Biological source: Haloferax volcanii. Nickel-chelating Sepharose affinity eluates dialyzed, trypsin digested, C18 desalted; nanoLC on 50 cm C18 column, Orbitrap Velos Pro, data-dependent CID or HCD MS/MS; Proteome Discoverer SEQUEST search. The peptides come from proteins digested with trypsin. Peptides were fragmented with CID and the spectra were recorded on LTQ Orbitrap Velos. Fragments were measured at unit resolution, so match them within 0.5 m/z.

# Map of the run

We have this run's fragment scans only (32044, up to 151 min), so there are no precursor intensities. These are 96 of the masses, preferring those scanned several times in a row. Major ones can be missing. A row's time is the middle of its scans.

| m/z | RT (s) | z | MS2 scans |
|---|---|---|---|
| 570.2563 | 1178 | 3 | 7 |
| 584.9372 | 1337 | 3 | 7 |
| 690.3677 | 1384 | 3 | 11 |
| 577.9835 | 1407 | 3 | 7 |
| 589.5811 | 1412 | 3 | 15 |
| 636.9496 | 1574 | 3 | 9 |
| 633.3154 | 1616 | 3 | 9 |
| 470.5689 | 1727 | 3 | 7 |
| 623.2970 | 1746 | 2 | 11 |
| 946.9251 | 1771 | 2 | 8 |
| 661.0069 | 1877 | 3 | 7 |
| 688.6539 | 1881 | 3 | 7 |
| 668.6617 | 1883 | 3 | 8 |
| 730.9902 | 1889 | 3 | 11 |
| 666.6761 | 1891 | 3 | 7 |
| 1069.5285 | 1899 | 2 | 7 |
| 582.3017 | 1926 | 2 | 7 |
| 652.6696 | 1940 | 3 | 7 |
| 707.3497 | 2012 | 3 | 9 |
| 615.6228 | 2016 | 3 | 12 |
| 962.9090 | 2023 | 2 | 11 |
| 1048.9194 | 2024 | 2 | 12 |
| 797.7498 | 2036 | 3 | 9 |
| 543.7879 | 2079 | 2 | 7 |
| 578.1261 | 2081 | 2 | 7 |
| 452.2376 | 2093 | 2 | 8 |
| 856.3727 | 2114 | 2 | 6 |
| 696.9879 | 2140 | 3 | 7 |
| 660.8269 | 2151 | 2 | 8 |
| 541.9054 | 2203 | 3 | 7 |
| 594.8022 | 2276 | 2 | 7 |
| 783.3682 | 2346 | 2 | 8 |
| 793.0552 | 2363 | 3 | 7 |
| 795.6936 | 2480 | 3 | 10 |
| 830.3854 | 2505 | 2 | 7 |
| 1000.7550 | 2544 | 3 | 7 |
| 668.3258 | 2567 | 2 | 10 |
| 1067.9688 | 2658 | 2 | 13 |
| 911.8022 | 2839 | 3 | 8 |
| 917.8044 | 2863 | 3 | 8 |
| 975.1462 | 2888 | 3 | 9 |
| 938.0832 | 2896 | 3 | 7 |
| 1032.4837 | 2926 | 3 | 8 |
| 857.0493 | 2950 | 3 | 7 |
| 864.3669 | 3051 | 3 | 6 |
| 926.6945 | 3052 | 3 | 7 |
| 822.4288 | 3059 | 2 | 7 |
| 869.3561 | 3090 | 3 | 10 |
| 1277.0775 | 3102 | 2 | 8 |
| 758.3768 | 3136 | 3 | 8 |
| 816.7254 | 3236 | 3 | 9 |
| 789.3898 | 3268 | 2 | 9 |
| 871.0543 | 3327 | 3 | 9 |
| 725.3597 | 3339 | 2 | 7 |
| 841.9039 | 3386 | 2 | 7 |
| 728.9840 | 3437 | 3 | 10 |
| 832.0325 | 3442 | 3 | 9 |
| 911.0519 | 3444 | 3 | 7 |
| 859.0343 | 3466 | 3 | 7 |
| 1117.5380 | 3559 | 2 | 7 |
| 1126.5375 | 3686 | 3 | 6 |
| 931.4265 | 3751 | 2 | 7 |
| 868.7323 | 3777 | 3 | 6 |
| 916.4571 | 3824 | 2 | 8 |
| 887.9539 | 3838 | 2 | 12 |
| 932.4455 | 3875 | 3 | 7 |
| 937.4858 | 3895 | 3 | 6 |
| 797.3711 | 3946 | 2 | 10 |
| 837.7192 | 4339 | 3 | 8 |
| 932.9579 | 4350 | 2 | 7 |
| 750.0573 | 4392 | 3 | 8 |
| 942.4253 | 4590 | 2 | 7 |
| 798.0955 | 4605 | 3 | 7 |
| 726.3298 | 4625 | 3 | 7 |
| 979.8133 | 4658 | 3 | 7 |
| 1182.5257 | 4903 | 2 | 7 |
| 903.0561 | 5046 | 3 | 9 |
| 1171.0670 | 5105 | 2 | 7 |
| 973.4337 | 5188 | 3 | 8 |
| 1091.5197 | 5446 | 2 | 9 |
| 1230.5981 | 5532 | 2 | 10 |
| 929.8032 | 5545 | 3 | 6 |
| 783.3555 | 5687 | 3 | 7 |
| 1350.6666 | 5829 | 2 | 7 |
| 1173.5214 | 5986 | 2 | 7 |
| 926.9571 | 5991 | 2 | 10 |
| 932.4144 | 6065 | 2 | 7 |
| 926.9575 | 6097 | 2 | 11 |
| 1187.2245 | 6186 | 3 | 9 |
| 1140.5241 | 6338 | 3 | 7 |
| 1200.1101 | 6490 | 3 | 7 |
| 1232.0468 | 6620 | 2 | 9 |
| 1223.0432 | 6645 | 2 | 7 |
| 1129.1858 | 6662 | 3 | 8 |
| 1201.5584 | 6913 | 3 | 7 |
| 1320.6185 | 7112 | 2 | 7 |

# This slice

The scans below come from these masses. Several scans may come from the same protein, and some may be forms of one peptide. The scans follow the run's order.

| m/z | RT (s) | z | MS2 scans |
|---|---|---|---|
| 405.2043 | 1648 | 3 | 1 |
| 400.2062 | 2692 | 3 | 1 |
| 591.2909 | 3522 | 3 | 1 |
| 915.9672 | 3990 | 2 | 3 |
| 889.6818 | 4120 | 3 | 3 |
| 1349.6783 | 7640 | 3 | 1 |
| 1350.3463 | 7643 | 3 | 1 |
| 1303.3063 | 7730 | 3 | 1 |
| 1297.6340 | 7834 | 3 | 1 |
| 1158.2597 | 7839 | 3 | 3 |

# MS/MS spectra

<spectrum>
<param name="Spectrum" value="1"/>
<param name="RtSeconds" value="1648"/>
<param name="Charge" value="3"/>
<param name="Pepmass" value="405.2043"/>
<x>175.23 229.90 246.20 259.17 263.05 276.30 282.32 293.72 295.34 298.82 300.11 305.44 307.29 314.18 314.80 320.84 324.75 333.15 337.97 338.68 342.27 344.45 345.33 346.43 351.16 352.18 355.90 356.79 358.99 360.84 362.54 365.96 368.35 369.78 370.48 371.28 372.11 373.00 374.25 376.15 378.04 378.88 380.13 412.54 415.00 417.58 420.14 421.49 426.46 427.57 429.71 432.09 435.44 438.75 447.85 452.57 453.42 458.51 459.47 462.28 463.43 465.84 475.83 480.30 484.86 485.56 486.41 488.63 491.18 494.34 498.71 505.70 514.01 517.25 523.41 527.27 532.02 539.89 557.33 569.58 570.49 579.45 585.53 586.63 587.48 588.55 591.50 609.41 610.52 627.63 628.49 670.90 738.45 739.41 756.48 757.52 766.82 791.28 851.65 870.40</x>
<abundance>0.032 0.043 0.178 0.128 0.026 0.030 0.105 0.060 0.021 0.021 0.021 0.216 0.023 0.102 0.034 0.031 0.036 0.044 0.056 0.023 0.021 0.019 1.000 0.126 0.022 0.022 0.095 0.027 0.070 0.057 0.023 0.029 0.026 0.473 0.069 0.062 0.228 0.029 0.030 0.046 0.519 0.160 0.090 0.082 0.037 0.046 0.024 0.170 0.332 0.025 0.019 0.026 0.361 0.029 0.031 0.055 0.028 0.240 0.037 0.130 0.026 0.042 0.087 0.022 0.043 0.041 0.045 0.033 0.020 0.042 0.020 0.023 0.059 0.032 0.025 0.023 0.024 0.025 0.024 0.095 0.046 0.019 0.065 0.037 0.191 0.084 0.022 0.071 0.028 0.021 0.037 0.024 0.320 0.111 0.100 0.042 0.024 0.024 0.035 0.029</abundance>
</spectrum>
Suggested sequence: EAHAAM(ox)ELVAR
Match confidence: high, 98%
Source protein: Arginase (rocF, D4GZ04)
Explained peaks: 175.23 y1, 246.20 y2, 345.33 y3, 458.51 y4, 587.48 y5, 480.30 b5, 314.18 b6++, 756.48 b7, 435.44 b8++, 462.28 b5-H2O, 305.44 b6-H2O++, 738.45 b7-H2O, 369.78 b7-H2O++, 426.46 b8-H2O++, 475.83 b9-H2O++, 459.47 y4 M+1, 463.43 b5-H2O M+1, 588.55 y5 M+1, 739.41 b7-H2O M+1, 757.52 b7 M+1

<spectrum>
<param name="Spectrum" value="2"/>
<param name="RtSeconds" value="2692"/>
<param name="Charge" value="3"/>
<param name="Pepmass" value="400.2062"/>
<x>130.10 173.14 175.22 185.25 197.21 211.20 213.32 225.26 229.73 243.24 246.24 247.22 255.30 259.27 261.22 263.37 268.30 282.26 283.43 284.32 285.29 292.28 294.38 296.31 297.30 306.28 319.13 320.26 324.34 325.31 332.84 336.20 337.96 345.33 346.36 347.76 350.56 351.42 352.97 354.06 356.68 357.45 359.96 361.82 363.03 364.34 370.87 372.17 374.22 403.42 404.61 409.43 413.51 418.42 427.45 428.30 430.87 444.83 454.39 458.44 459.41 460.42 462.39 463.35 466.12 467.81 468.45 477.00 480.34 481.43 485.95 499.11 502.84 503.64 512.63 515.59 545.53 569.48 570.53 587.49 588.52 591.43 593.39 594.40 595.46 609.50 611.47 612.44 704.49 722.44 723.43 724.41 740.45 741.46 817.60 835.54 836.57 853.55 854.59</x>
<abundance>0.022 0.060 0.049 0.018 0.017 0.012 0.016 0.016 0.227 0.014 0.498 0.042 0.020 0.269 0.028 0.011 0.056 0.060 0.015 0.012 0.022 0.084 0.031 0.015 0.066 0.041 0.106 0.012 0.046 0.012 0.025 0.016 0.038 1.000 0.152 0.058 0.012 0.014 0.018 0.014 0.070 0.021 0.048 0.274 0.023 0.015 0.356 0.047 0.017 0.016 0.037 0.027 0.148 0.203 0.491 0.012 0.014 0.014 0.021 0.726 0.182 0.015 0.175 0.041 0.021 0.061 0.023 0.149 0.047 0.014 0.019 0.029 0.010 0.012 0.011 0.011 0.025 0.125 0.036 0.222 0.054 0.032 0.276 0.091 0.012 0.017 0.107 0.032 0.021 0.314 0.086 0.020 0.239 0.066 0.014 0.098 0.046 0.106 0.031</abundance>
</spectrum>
Suggested sequence: EAHAAMELVAR picked at isotope +1
Match confidence: high, 99%
Source protein: Arginase (rocF, D4GZ04)
Explained peaks: 175.22 y1, 246.24 y2, 345.33 y3, 458.44 y4, 229.73 y4++, 587.49 y5, 294.38 y5++, 359.96 y6++, 409.43 b4, 480.34 b5, 611.47 b6, 306.28 b6++, 740.45 b7, 370.87 b7++, 853.55 b8, 427.45 b8++, 477.00 b9++, 569.48 y5-H2O, 593.39 b6-H2O, 722.44 b7-H2O, 361.82 b7-H2O++, 835.54 b8-H2O, 418.42 b8-H2O++, 459.41 y4 M+1, 481.43 b5 M+1, 570.53 y5-H2O M+1, 588.52 y5 M+1, 594.40 b6-H2O M+1, 612.44 b6 M+1, 723.43 b7-H2O M+1, 741.46 b7 M+1, 836.57 b8-H2O M+1, 854.59 b8 M+1

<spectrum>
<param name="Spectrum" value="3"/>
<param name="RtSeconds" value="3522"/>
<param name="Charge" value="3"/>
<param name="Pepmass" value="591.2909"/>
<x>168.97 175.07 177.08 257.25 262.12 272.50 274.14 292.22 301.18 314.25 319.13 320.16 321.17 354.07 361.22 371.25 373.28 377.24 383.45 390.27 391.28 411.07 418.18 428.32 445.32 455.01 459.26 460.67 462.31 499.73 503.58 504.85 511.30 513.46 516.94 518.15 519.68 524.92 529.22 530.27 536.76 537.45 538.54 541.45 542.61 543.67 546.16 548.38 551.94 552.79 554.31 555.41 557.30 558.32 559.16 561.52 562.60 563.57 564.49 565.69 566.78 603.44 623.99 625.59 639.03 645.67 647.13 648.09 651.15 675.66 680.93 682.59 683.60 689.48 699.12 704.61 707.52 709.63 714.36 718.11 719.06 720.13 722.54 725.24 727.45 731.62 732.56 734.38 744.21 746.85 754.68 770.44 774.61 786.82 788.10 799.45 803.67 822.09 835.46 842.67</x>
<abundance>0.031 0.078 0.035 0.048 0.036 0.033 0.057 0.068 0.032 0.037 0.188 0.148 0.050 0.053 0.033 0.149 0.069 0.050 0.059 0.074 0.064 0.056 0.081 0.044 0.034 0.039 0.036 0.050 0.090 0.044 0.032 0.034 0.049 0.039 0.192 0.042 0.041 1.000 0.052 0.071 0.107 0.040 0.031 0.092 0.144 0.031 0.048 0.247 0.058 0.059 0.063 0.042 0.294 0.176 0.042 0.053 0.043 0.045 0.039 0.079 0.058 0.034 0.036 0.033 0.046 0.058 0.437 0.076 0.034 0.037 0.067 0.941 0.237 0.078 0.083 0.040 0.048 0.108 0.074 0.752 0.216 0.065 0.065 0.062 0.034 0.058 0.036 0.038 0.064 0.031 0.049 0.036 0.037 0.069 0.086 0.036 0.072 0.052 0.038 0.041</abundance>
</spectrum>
Suggested sequence: EAHAAMELVARSEAMR
Match confidence: high, 98%
Source protein: Arginase (rocF, D4GZ04)
Explained peaks: 175.07 y1, 377.24 y3, 516.94 y9++, 647.13 y11++, 682.59 y12++, 718.11 y13++, 524.92 y14+++, 548.38 y15+++, 462.31 b5-H2O, 418.18 b8-H2O++

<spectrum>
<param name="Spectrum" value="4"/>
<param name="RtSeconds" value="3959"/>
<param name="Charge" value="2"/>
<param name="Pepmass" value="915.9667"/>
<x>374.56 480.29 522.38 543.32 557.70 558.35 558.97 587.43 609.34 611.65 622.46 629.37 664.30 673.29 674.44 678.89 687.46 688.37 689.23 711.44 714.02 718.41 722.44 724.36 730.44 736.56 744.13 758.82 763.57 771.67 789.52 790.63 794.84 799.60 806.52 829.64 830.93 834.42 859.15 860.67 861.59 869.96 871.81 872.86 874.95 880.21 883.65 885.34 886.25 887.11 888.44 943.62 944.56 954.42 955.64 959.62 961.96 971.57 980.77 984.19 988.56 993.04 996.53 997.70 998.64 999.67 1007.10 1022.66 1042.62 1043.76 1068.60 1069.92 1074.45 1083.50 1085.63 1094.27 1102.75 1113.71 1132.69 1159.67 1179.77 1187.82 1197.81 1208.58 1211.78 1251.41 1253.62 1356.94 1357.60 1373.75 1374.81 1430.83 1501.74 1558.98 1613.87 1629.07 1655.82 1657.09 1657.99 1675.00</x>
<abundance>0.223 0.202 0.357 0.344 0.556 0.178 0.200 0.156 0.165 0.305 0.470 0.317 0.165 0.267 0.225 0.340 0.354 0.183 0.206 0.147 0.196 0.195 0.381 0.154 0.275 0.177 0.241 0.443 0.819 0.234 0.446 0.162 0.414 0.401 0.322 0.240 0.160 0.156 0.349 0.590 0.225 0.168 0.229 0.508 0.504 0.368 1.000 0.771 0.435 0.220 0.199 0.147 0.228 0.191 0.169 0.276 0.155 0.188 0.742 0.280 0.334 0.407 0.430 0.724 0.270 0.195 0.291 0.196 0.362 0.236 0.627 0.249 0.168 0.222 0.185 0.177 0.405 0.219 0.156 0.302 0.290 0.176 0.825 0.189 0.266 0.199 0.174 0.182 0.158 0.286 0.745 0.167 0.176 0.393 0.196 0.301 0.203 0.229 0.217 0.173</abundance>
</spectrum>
Against scan 1, this peptide measures about 617.33 Da heavier. The peaks in common include that scan's y5. Shifted by that mass, divided by the ion's charge: that scan's b7 to 1373.75 (b13 here), b8++ to 744.13 (b14++ here).
Suggested sequence: GGVTYREAHAAMELVAR
Match confidence: high, 99%
Source protein: Arginase (rocF, D4GZ04)
Explained peaks: 587.43 y5, 718.41 y6, 789.52 y7, 860.67 y8, 997.70 y9, 1068.60 y10, 1197.81 y11, 859.15 y15++, 763.57 b7, 834.42 b8, 971.57 b9, 1042.62 b10, 1113.71 b11, 1373.75 b13, 687.46 b13++, 744.13 b14++, 1657.09 b16, 1179.77 y11-H2O, 943.62 a9, 790.63 y7 M+1, 861.59 y8 M+1, 998.64 y9 M+1, 1043.76 b10 M+1, 1657.99 b16 M+1

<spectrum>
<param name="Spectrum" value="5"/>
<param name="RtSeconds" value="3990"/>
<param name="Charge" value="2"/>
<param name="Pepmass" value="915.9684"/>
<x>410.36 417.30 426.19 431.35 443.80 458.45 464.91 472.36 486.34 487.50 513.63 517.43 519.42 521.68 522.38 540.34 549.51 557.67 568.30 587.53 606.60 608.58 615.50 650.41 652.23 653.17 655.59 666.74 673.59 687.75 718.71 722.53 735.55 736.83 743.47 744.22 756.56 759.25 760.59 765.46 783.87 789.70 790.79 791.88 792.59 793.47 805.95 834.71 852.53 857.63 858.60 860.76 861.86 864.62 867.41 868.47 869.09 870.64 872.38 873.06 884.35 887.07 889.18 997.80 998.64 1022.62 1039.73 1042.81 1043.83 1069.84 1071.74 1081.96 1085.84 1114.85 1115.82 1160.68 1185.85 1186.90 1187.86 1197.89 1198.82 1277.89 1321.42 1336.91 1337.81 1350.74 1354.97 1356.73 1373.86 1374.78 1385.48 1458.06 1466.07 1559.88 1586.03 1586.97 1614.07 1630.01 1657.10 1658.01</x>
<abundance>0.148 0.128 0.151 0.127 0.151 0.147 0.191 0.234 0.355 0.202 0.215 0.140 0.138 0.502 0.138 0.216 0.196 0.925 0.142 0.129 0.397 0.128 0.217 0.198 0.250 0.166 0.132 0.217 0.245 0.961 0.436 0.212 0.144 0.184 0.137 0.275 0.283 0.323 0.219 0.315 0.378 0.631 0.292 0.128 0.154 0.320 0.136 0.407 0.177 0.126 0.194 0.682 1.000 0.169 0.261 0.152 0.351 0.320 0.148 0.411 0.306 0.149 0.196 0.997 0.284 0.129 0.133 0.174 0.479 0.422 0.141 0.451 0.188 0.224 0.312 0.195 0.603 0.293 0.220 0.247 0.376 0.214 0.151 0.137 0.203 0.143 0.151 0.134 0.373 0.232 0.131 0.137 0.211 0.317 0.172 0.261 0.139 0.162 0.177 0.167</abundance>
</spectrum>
Same precursor as scan 4. Shared peaks include scan 4's b13++, b16, y5, y6, y7, y8, y9 and y11.
Suggested sequence: GGVTYREAHAAMELVAR
Match confidence: high, 99%
Source protein: Arginase (rocF, D4GZ04)
Explained peaks: 458.45 y4, 587.53 y5, 718.71 y6, 789.70 y7, 860.76 y8, 997.80 y9, 1197.89 y11, 759.25 y13++, 834.71 b8, 1042.81 b10, 557.67 b11++, 1373.86 b13, 687.75 b13++, 1586.03 b15, 1657.10 b16, 1336.91 y12-NH3, 606.60 a6, 1085.84 a11, 790.79 y7 M+1, 998.64 y9 M+1, 1374.78 b13 M+1, 1658.01 b16 M+1

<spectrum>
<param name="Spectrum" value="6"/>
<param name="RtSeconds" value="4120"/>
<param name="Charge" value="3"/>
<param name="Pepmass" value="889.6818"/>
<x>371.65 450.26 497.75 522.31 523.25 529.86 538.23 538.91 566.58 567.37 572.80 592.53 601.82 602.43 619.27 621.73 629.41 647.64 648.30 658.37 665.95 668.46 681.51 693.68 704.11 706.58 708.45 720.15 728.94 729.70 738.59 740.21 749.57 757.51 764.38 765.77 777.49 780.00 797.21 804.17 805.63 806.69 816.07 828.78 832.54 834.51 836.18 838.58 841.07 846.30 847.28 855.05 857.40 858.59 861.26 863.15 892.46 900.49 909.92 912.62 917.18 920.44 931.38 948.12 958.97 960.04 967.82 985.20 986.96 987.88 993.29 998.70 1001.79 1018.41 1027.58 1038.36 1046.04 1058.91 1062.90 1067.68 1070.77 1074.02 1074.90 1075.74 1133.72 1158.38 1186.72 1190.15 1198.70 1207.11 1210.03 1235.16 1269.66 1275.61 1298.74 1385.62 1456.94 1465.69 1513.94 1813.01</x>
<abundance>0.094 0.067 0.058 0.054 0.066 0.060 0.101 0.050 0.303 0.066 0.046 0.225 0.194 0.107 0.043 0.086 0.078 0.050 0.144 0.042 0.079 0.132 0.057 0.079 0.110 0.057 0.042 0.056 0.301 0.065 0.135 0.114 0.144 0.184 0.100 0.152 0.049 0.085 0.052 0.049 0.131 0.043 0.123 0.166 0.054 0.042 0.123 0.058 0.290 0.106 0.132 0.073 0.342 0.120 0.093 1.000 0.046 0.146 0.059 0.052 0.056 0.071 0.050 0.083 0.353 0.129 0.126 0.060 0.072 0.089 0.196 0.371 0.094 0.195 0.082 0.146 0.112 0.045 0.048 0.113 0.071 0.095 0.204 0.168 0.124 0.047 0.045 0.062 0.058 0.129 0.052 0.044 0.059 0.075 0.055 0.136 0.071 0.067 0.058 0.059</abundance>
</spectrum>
Suggested sequence: no reliable match

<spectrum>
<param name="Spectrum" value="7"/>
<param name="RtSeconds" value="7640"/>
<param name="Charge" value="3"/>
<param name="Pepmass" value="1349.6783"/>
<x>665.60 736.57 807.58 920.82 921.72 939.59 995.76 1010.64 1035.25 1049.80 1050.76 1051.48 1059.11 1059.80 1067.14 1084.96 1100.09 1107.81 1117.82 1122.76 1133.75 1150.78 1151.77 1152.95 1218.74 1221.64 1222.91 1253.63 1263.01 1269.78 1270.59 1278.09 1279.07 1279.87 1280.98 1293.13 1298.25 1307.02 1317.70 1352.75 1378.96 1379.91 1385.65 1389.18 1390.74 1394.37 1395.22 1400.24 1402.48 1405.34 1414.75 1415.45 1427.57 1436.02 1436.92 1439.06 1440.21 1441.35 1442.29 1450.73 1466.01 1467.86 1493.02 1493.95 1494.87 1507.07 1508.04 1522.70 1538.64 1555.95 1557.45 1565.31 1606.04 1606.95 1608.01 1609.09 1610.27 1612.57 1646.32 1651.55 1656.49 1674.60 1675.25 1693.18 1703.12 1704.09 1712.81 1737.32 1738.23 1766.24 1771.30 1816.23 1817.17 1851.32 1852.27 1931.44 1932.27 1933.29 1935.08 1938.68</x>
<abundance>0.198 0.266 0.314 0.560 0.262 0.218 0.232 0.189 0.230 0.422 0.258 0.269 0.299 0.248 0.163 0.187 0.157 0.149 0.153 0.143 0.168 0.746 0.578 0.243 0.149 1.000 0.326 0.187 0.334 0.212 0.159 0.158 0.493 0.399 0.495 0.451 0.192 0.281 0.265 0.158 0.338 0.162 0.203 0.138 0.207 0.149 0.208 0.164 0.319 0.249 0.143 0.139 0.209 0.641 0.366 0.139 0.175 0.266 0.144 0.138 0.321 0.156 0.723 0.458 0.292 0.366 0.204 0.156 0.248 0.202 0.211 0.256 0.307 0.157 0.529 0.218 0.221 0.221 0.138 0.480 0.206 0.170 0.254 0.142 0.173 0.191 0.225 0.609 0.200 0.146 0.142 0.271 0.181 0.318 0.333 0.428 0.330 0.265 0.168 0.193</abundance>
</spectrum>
Suggested sequence: SEAMRSFELVEVNPILDEHNETATLATELAASAFGKR
Match confidence: high, 99%
Source protein: Arginase (rocF, D4GZ04)
Explained peaks: 665.60 y6, 736.57 y7, 807.58 y8, 920.82 y9, 1049.80 y10, 1436.02 y14, 1507.07 y15, 1608.01 y16, 1851.32 y18, 1378.96 b12, 1493.02 b13, 1703.12 b15, 1816.23 b16, 1931.44 b17, 1307.02 b23++, 1656.49 b30++, 1771.30 b33++, 1133.75 b10-NH3 or y11-NH3, 1150.78 y11 or b10, 1278.09 y35+++ or y24++, 1737.32 y32++ or y17, 921.72 y9 M+1, 1050.76 y10 M+1, 1379.91 b12 M+1, 1436.92 y14 M+1, 1493.95 b13 M+1, 1508.04 y15 M+1, 1609.09 y16 M+1, 1704.09 b15 M+1, 1817.17 b16 M+1, 1852.27 y18 M+1, 1932.27 b17 M+1

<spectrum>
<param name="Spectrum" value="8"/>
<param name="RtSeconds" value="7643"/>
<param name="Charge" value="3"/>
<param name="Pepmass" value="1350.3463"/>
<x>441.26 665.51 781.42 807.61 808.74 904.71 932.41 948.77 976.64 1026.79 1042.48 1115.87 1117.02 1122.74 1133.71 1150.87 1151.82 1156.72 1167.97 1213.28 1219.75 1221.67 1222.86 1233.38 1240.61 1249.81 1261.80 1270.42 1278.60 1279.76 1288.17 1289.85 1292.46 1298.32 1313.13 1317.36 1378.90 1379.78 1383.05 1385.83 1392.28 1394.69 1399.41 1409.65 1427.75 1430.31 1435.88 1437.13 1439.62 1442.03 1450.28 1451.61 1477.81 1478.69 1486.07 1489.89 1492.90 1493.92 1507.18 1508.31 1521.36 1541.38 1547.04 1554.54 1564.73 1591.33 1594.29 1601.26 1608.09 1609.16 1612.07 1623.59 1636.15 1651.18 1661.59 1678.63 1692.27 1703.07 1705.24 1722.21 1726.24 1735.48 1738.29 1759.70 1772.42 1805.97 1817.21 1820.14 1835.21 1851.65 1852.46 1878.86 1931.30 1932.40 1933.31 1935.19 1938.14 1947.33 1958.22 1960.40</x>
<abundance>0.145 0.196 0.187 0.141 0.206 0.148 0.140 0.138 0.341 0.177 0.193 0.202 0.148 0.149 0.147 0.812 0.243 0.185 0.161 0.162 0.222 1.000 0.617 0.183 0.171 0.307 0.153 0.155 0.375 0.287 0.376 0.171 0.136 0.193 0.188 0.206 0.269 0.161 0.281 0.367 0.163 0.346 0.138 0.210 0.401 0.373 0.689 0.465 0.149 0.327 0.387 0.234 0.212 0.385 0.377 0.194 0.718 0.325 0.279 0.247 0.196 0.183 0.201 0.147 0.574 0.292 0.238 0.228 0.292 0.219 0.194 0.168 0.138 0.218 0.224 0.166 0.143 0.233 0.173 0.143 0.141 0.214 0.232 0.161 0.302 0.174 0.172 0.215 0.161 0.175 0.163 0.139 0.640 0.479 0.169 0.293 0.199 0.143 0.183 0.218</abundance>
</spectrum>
Suggested sequence: SEAMRSFELVEVNPILDEHN(deam)ETATLATELAASAFGKR picked at isotope +1
Match confidence: medium, 75%
Runners-up: SEAMRSFELVEVNPILDEHNETATLATELAASAFGKR picked at isotope +2 - very low, 10%
The 1 Da shift has two readings: isotope or deamidation.
Source protein: Arginase (rocF, D4GZ04)
Explained peaks for the first candidate: 665.51 y6, 807.61 y8, 1150.87 y11, 1435.88 y14, 1507.18 y15, 1608.09 y16, 1378.90 b12, 1492.90 b13, 1703.07 b15, 1931.30 b17, 1156.72 b20++, 1564.73 b28++, 1292.46 b36+++, 1261.80 b11-H2O, 1298.32 b23-H2O++, 1133.71 b10-NH3 or y11-NH3, 1151.82 y11 M+1, 1379.78 b12 M+1, 1493.92 b13 M+1, 1508.31 y15 M+1, 1609.16 y16 M+1, 1932.40 b17 M+1

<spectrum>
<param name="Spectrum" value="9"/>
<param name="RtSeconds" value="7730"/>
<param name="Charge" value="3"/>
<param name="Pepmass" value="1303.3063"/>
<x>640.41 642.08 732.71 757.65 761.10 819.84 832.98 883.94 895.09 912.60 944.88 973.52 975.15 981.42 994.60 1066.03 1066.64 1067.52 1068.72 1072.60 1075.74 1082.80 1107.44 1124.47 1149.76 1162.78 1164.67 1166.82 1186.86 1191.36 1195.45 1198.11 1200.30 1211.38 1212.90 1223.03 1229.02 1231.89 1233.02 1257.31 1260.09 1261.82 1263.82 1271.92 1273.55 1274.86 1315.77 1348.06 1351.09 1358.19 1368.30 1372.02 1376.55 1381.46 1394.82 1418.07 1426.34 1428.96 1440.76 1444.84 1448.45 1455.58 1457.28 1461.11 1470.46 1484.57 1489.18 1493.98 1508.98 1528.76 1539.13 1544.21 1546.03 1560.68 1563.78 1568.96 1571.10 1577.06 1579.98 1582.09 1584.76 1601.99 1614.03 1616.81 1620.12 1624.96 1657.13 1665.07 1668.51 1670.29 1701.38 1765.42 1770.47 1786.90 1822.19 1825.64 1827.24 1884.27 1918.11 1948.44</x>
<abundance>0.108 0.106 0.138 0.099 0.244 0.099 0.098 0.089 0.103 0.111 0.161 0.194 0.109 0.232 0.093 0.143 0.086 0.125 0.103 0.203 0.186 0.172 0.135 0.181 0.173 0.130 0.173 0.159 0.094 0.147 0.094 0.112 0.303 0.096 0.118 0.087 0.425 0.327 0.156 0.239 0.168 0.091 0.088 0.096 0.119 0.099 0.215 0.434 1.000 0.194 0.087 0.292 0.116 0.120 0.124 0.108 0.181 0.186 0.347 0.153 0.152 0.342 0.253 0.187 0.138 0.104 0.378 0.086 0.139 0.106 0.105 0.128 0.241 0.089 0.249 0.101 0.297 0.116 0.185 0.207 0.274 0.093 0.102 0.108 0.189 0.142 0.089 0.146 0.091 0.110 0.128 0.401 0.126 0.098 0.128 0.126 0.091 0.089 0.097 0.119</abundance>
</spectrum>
Suggested sequence: SEAM(ox)RSFELVEVNPILDEHN(deam)ETATLATELAASAFGK
Match confidence: very low, 20%
Runners-up: SEAM(ox)RSFELVEVNPILDEHNETATLATELAASAFGK picked at isotope +1 - very low, 15%; SEAM(ox)RSFELVEVN(deam)PILDEHNETATLATELAASAFGK - very low, 15%; something else - low, 50%
The 1 Da shift has two readings: isotope or deamidation.
Source protein: Arginase (rocF, D4GZ04), if the peptide is right
Explained peaks for the first candidate: 994.60 y10, 981.42 y19++, 1200.30 y23++, 1372.02 y26++, 1067.52 b9, 1394.82 b12, 1164.67 b20++, 1229.02 b21++, 1665.07 b30++, 1563.78 y16-NH3 or b28-H2O++

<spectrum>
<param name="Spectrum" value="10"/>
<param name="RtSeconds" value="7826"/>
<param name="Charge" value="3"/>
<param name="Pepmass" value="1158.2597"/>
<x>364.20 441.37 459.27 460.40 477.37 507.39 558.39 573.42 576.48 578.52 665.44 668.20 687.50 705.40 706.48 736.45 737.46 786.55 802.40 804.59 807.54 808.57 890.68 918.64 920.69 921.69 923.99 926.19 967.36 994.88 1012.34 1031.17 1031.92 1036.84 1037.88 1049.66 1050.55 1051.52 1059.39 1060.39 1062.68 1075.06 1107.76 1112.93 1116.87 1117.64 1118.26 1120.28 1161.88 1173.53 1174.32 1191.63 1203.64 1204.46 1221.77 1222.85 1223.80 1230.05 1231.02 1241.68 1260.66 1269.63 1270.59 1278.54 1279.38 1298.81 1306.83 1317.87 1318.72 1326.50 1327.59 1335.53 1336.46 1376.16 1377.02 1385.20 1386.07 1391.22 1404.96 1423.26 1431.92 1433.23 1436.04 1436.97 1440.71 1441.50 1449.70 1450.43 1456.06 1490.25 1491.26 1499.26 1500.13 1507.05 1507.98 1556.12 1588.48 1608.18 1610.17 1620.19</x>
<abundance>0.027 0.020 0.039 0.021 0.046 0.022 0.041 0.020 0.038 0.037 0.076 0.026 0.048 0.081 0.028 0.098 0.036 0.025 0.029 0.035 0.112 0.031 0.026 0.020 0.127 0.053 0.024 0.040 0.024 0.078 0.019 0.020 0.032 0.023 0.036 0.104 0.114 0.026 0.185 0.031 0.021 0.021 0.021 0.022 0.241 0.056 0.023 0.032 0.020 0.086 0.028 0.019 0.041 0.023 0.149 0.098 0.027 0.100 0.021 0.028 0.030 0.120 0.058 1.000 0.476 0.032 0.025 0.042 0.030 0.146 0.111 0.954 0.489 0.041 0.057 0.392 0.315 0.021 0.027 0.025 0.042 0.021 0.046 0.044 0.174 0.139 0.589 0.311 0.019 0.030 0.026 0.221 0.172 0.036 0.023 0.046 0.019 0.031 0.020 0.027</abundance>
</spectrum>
Compared with scan 7, this peptide measures about 574.26 Da lighter. Shared peaks include scan 7's y6, y7, y8, y9, y10 and y15. Moved by the same mass: that scan's b13 to 918.64 (b8 here), b16 to 1241.68 (b11 here).
Suggested sequence: SFELVEVNPILDEHNETATLATELAASAFGKR
Match confidence: high, 99%
Source protein: Arginase (rocF, D4GZ04)
Explained peaks: 507.39 y4, 578.52 y5, 665.44 y6, 736.45 y7, 807.54 y8, 920.69 y9, 1049.66 y10, 1221.77 y12, 1507.05 y15, 926.19 y18++, 1059.39 y20++, 1116.87 y21++, 1173.53 y22++, 1230.05 y23++, 1278.54 y24++, 1335.53 y25++, 1385.20 y26++, 1449.70 y27++, 1499.26 y28++, 364.20 b3, 477.37 b4, 576.48 b5, 705.40 b6, 918.64 b8, 1241.68 b11, 1404.96 b26++, 1326.50 y25-H2O++, 459.27 b4-H2O, 558.39 b5-H2O, 687.50 b6-H2O, 786.55 b7-H2O, 1269.63 y24-NH3++ or y24-H2O++, 1440.71 y27-NH3++ or y27-H2O++, 706.48 b6 M+1, 737.46 y7 M+1, 808.57 y8 M+1, 921.69 y9 M+1, 1222.85 y12 M+1, 1507.98 y15 M+1

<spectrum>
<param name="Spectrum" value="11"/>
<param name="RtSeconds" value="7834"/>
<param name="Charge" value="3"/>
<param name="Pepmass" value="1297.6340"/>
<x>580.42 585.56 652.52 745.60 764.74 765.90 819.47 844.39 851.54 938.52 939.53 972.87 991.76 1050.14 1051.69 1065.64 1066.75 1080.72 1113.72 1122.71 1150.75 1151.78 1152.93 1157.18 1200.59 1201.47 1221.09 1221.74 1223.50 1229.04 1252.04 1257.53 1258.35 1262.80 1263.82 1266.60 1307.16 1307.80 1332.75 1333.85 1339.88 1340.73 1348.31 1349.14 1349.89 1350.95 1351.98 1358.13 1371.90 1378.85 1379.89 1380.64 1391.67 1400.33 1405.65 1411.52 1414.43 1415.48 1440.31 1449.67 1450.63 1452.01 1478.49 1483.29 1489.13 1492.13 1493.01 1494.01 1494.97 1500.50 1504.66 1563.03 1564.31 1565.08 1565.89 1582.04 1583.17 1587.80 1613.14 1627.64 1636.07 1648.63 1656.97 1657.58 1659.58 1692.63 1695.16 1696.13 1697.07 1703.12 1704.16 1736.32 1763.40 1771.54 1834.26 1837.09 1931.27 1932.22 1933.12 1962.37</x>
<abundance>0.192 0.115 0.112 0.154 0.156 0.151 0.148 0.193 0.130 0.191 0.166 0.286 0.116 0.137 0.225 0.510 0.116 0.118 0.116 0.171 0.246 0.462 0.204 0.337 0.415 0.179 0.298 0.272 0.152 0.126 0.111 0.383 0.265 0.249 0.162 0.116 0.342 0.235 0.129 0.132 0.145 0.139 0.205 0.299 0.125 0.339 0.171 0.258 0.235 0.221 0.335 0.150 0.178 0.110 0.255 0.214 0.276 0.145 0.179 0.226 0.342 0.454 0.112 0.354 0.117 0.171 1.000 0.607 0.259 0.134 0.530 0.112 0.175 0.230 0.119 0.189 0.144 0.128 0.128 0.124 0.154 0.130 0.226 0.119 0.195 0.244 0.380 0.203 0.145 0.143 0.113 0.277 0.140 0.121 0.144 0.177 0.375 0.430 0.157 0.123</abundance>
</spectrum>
Compared with scan 7, the neutral mass is about 156.13 Da lighter. The peaks in common include that scan's b12, b13, b15 and b17. Moved by the same mass: scan 7's y7 to 580.42 (y6 here), y9 to 764.74 (y8 here), y15 to 1350.95 (y14 here), y16 to 1452.01 (y15 here), y18 to 1695.16 (y17 here).
Suggested sequence: SEAMRSFELVEVNPILDEHNETATLATELAASAFGK
Match confidence: fairly high, 90%
Source protein: Arginase (rocF, D4GZ04)
Explained peaks: 580.42 y6, 764.74 y8, 1065.64 y11, 1350.95 y14, 1452.01 y15, 1695.16 y17, 1151.78 y22++, 1200.59 y23++, 1257.53 y24++, 938.52 b8, 1051.69 b9, 1150.75 b10, 1378.85 b12, 1493.01 b13, 1703.12 b15, 1931.27 b17, 1449.67 b26++, 1563.03 y16-H2O, 1066.75 y11 M+1, 1351.98 y14 M+1, 1494.01 b13 M+1, 1696.13 y17 M+1, 1704.16 b15 M+1, 1932.22 b17 M+1

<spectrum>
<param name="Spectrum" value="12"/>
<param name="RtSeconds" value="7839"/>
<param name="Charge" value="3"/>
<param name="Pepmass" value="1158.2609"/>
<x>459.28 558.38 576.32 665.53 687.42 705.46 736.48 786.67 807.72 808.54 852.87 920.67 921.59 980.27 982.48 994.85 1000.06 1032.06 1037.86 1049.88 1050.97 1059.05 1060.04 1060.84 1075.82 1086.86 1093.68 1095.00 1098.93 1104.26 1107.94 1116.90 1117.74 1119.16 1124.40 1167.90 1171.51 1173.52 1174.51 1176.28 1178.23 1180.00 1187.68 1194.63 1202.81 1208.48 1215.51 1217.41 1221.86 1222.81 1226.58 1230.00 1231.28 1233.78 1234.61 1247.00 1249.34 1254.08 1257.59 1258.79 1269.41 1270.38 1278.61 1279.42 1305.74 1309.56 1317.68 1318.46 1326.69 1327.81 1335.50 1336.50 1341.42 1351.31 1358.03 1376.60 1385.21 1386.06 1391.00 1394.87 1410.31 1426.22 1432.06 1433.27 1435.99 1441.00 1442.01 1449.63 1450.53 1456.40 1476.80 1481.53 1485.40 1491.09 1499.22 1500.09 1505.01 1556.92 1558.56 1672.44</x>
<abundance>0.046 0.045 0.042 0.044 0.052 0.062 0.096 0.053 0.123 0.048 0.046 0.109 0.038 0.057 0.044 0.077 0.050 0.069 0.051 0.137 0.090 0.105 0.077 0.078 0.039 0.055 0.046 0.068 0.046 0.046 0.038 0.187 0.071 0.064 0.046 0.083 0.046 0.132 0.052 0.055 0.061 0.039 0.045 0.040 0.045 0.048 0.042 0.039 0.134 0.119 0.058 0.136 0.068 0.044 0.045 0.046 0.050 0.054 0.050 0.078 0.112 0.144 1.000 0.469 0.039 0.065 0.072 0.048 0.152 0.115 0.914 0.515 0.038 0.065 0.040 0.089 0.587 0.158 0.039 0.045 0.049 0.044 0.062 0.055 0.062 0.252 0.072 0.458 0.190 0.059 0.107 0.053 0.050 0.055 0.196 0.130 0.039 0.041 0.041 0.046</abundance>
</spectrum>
The same precursor as scan 10 and at about the same time. Recurring here: that scan's y21++, y22++, y23++, y24++, y25++, y26++, y27++ and y28++.
Suggested sequence: SFELVEVNPILDEHNETATLATELAASAFGKR
Match confidence: high, 99%
Source protein: Arginase (rocF, D4GZ04)
Explained peaks: 665.53 y6, 736.48 y7, 807.72 y8, 920.67 y9, 1049.88 y10, 1221.86 y12, 1435.99 y14, 994.85 y19++, 1059.05 y20++, 1116.90 y21++, 1173.52 y22++, 1230.00 y23++, 1278.61 y24++, 1335.50 y25++, 1385.21 y26++, 1449.63 y27++, 1499.22 y28++, 705.46 b6, 808.54 y8 M+1, 921.59 y9 M+1, 1050.97 y10 M+1, 1222.81 y12 M+1

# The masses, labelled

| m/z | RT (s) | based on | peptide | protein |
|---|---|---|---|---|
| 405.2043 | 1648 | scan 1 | EAHAAM(ox)ELVAR | rocF |
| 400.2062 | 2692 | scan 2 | EAHAAMELVAR picked at isotope +1 | rocF |
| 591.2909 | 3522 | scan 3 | EAHAAMELVARSEAMR | rocF |
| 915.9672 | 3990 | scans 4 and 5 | GGVTYREAHAAMELVAR | rocF |
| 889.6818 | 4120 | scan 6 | not assigned | - |
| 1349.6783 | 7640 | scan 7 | SEAMRSFELVEVNPILDEHNETATLATELAASAFGKR | rocF |
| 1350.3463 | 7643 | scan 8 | SEAMRSFELVEVNPILDEHN(deam)ETATLATELAASAFGKR picked at isotope +1 (uncertain) | rocF |
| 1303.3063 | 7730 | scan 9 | SEAM(ox)RSFELVEVNPILDEHN(deam)ETATLATELAASAFGK (only a guess) | rocF, if the peptide is right |
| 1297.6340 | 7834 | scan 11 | SEAMRSFELVEVNPILDEHNETATLATELAASAFGK | rocF |
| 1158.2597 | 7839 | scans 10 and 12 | SFELVEVNPILDEHNETATLATELAASAFGKR | rocF |

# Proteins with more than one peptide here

- Scans 1, 2, 3, 4, 5, 7, 8, 10, 11 and 12: 6 peptides of Arginase (rocF, D4GZ04). These scans cover residues 244-297 of its 299 residues. Scan 9 may belong here too.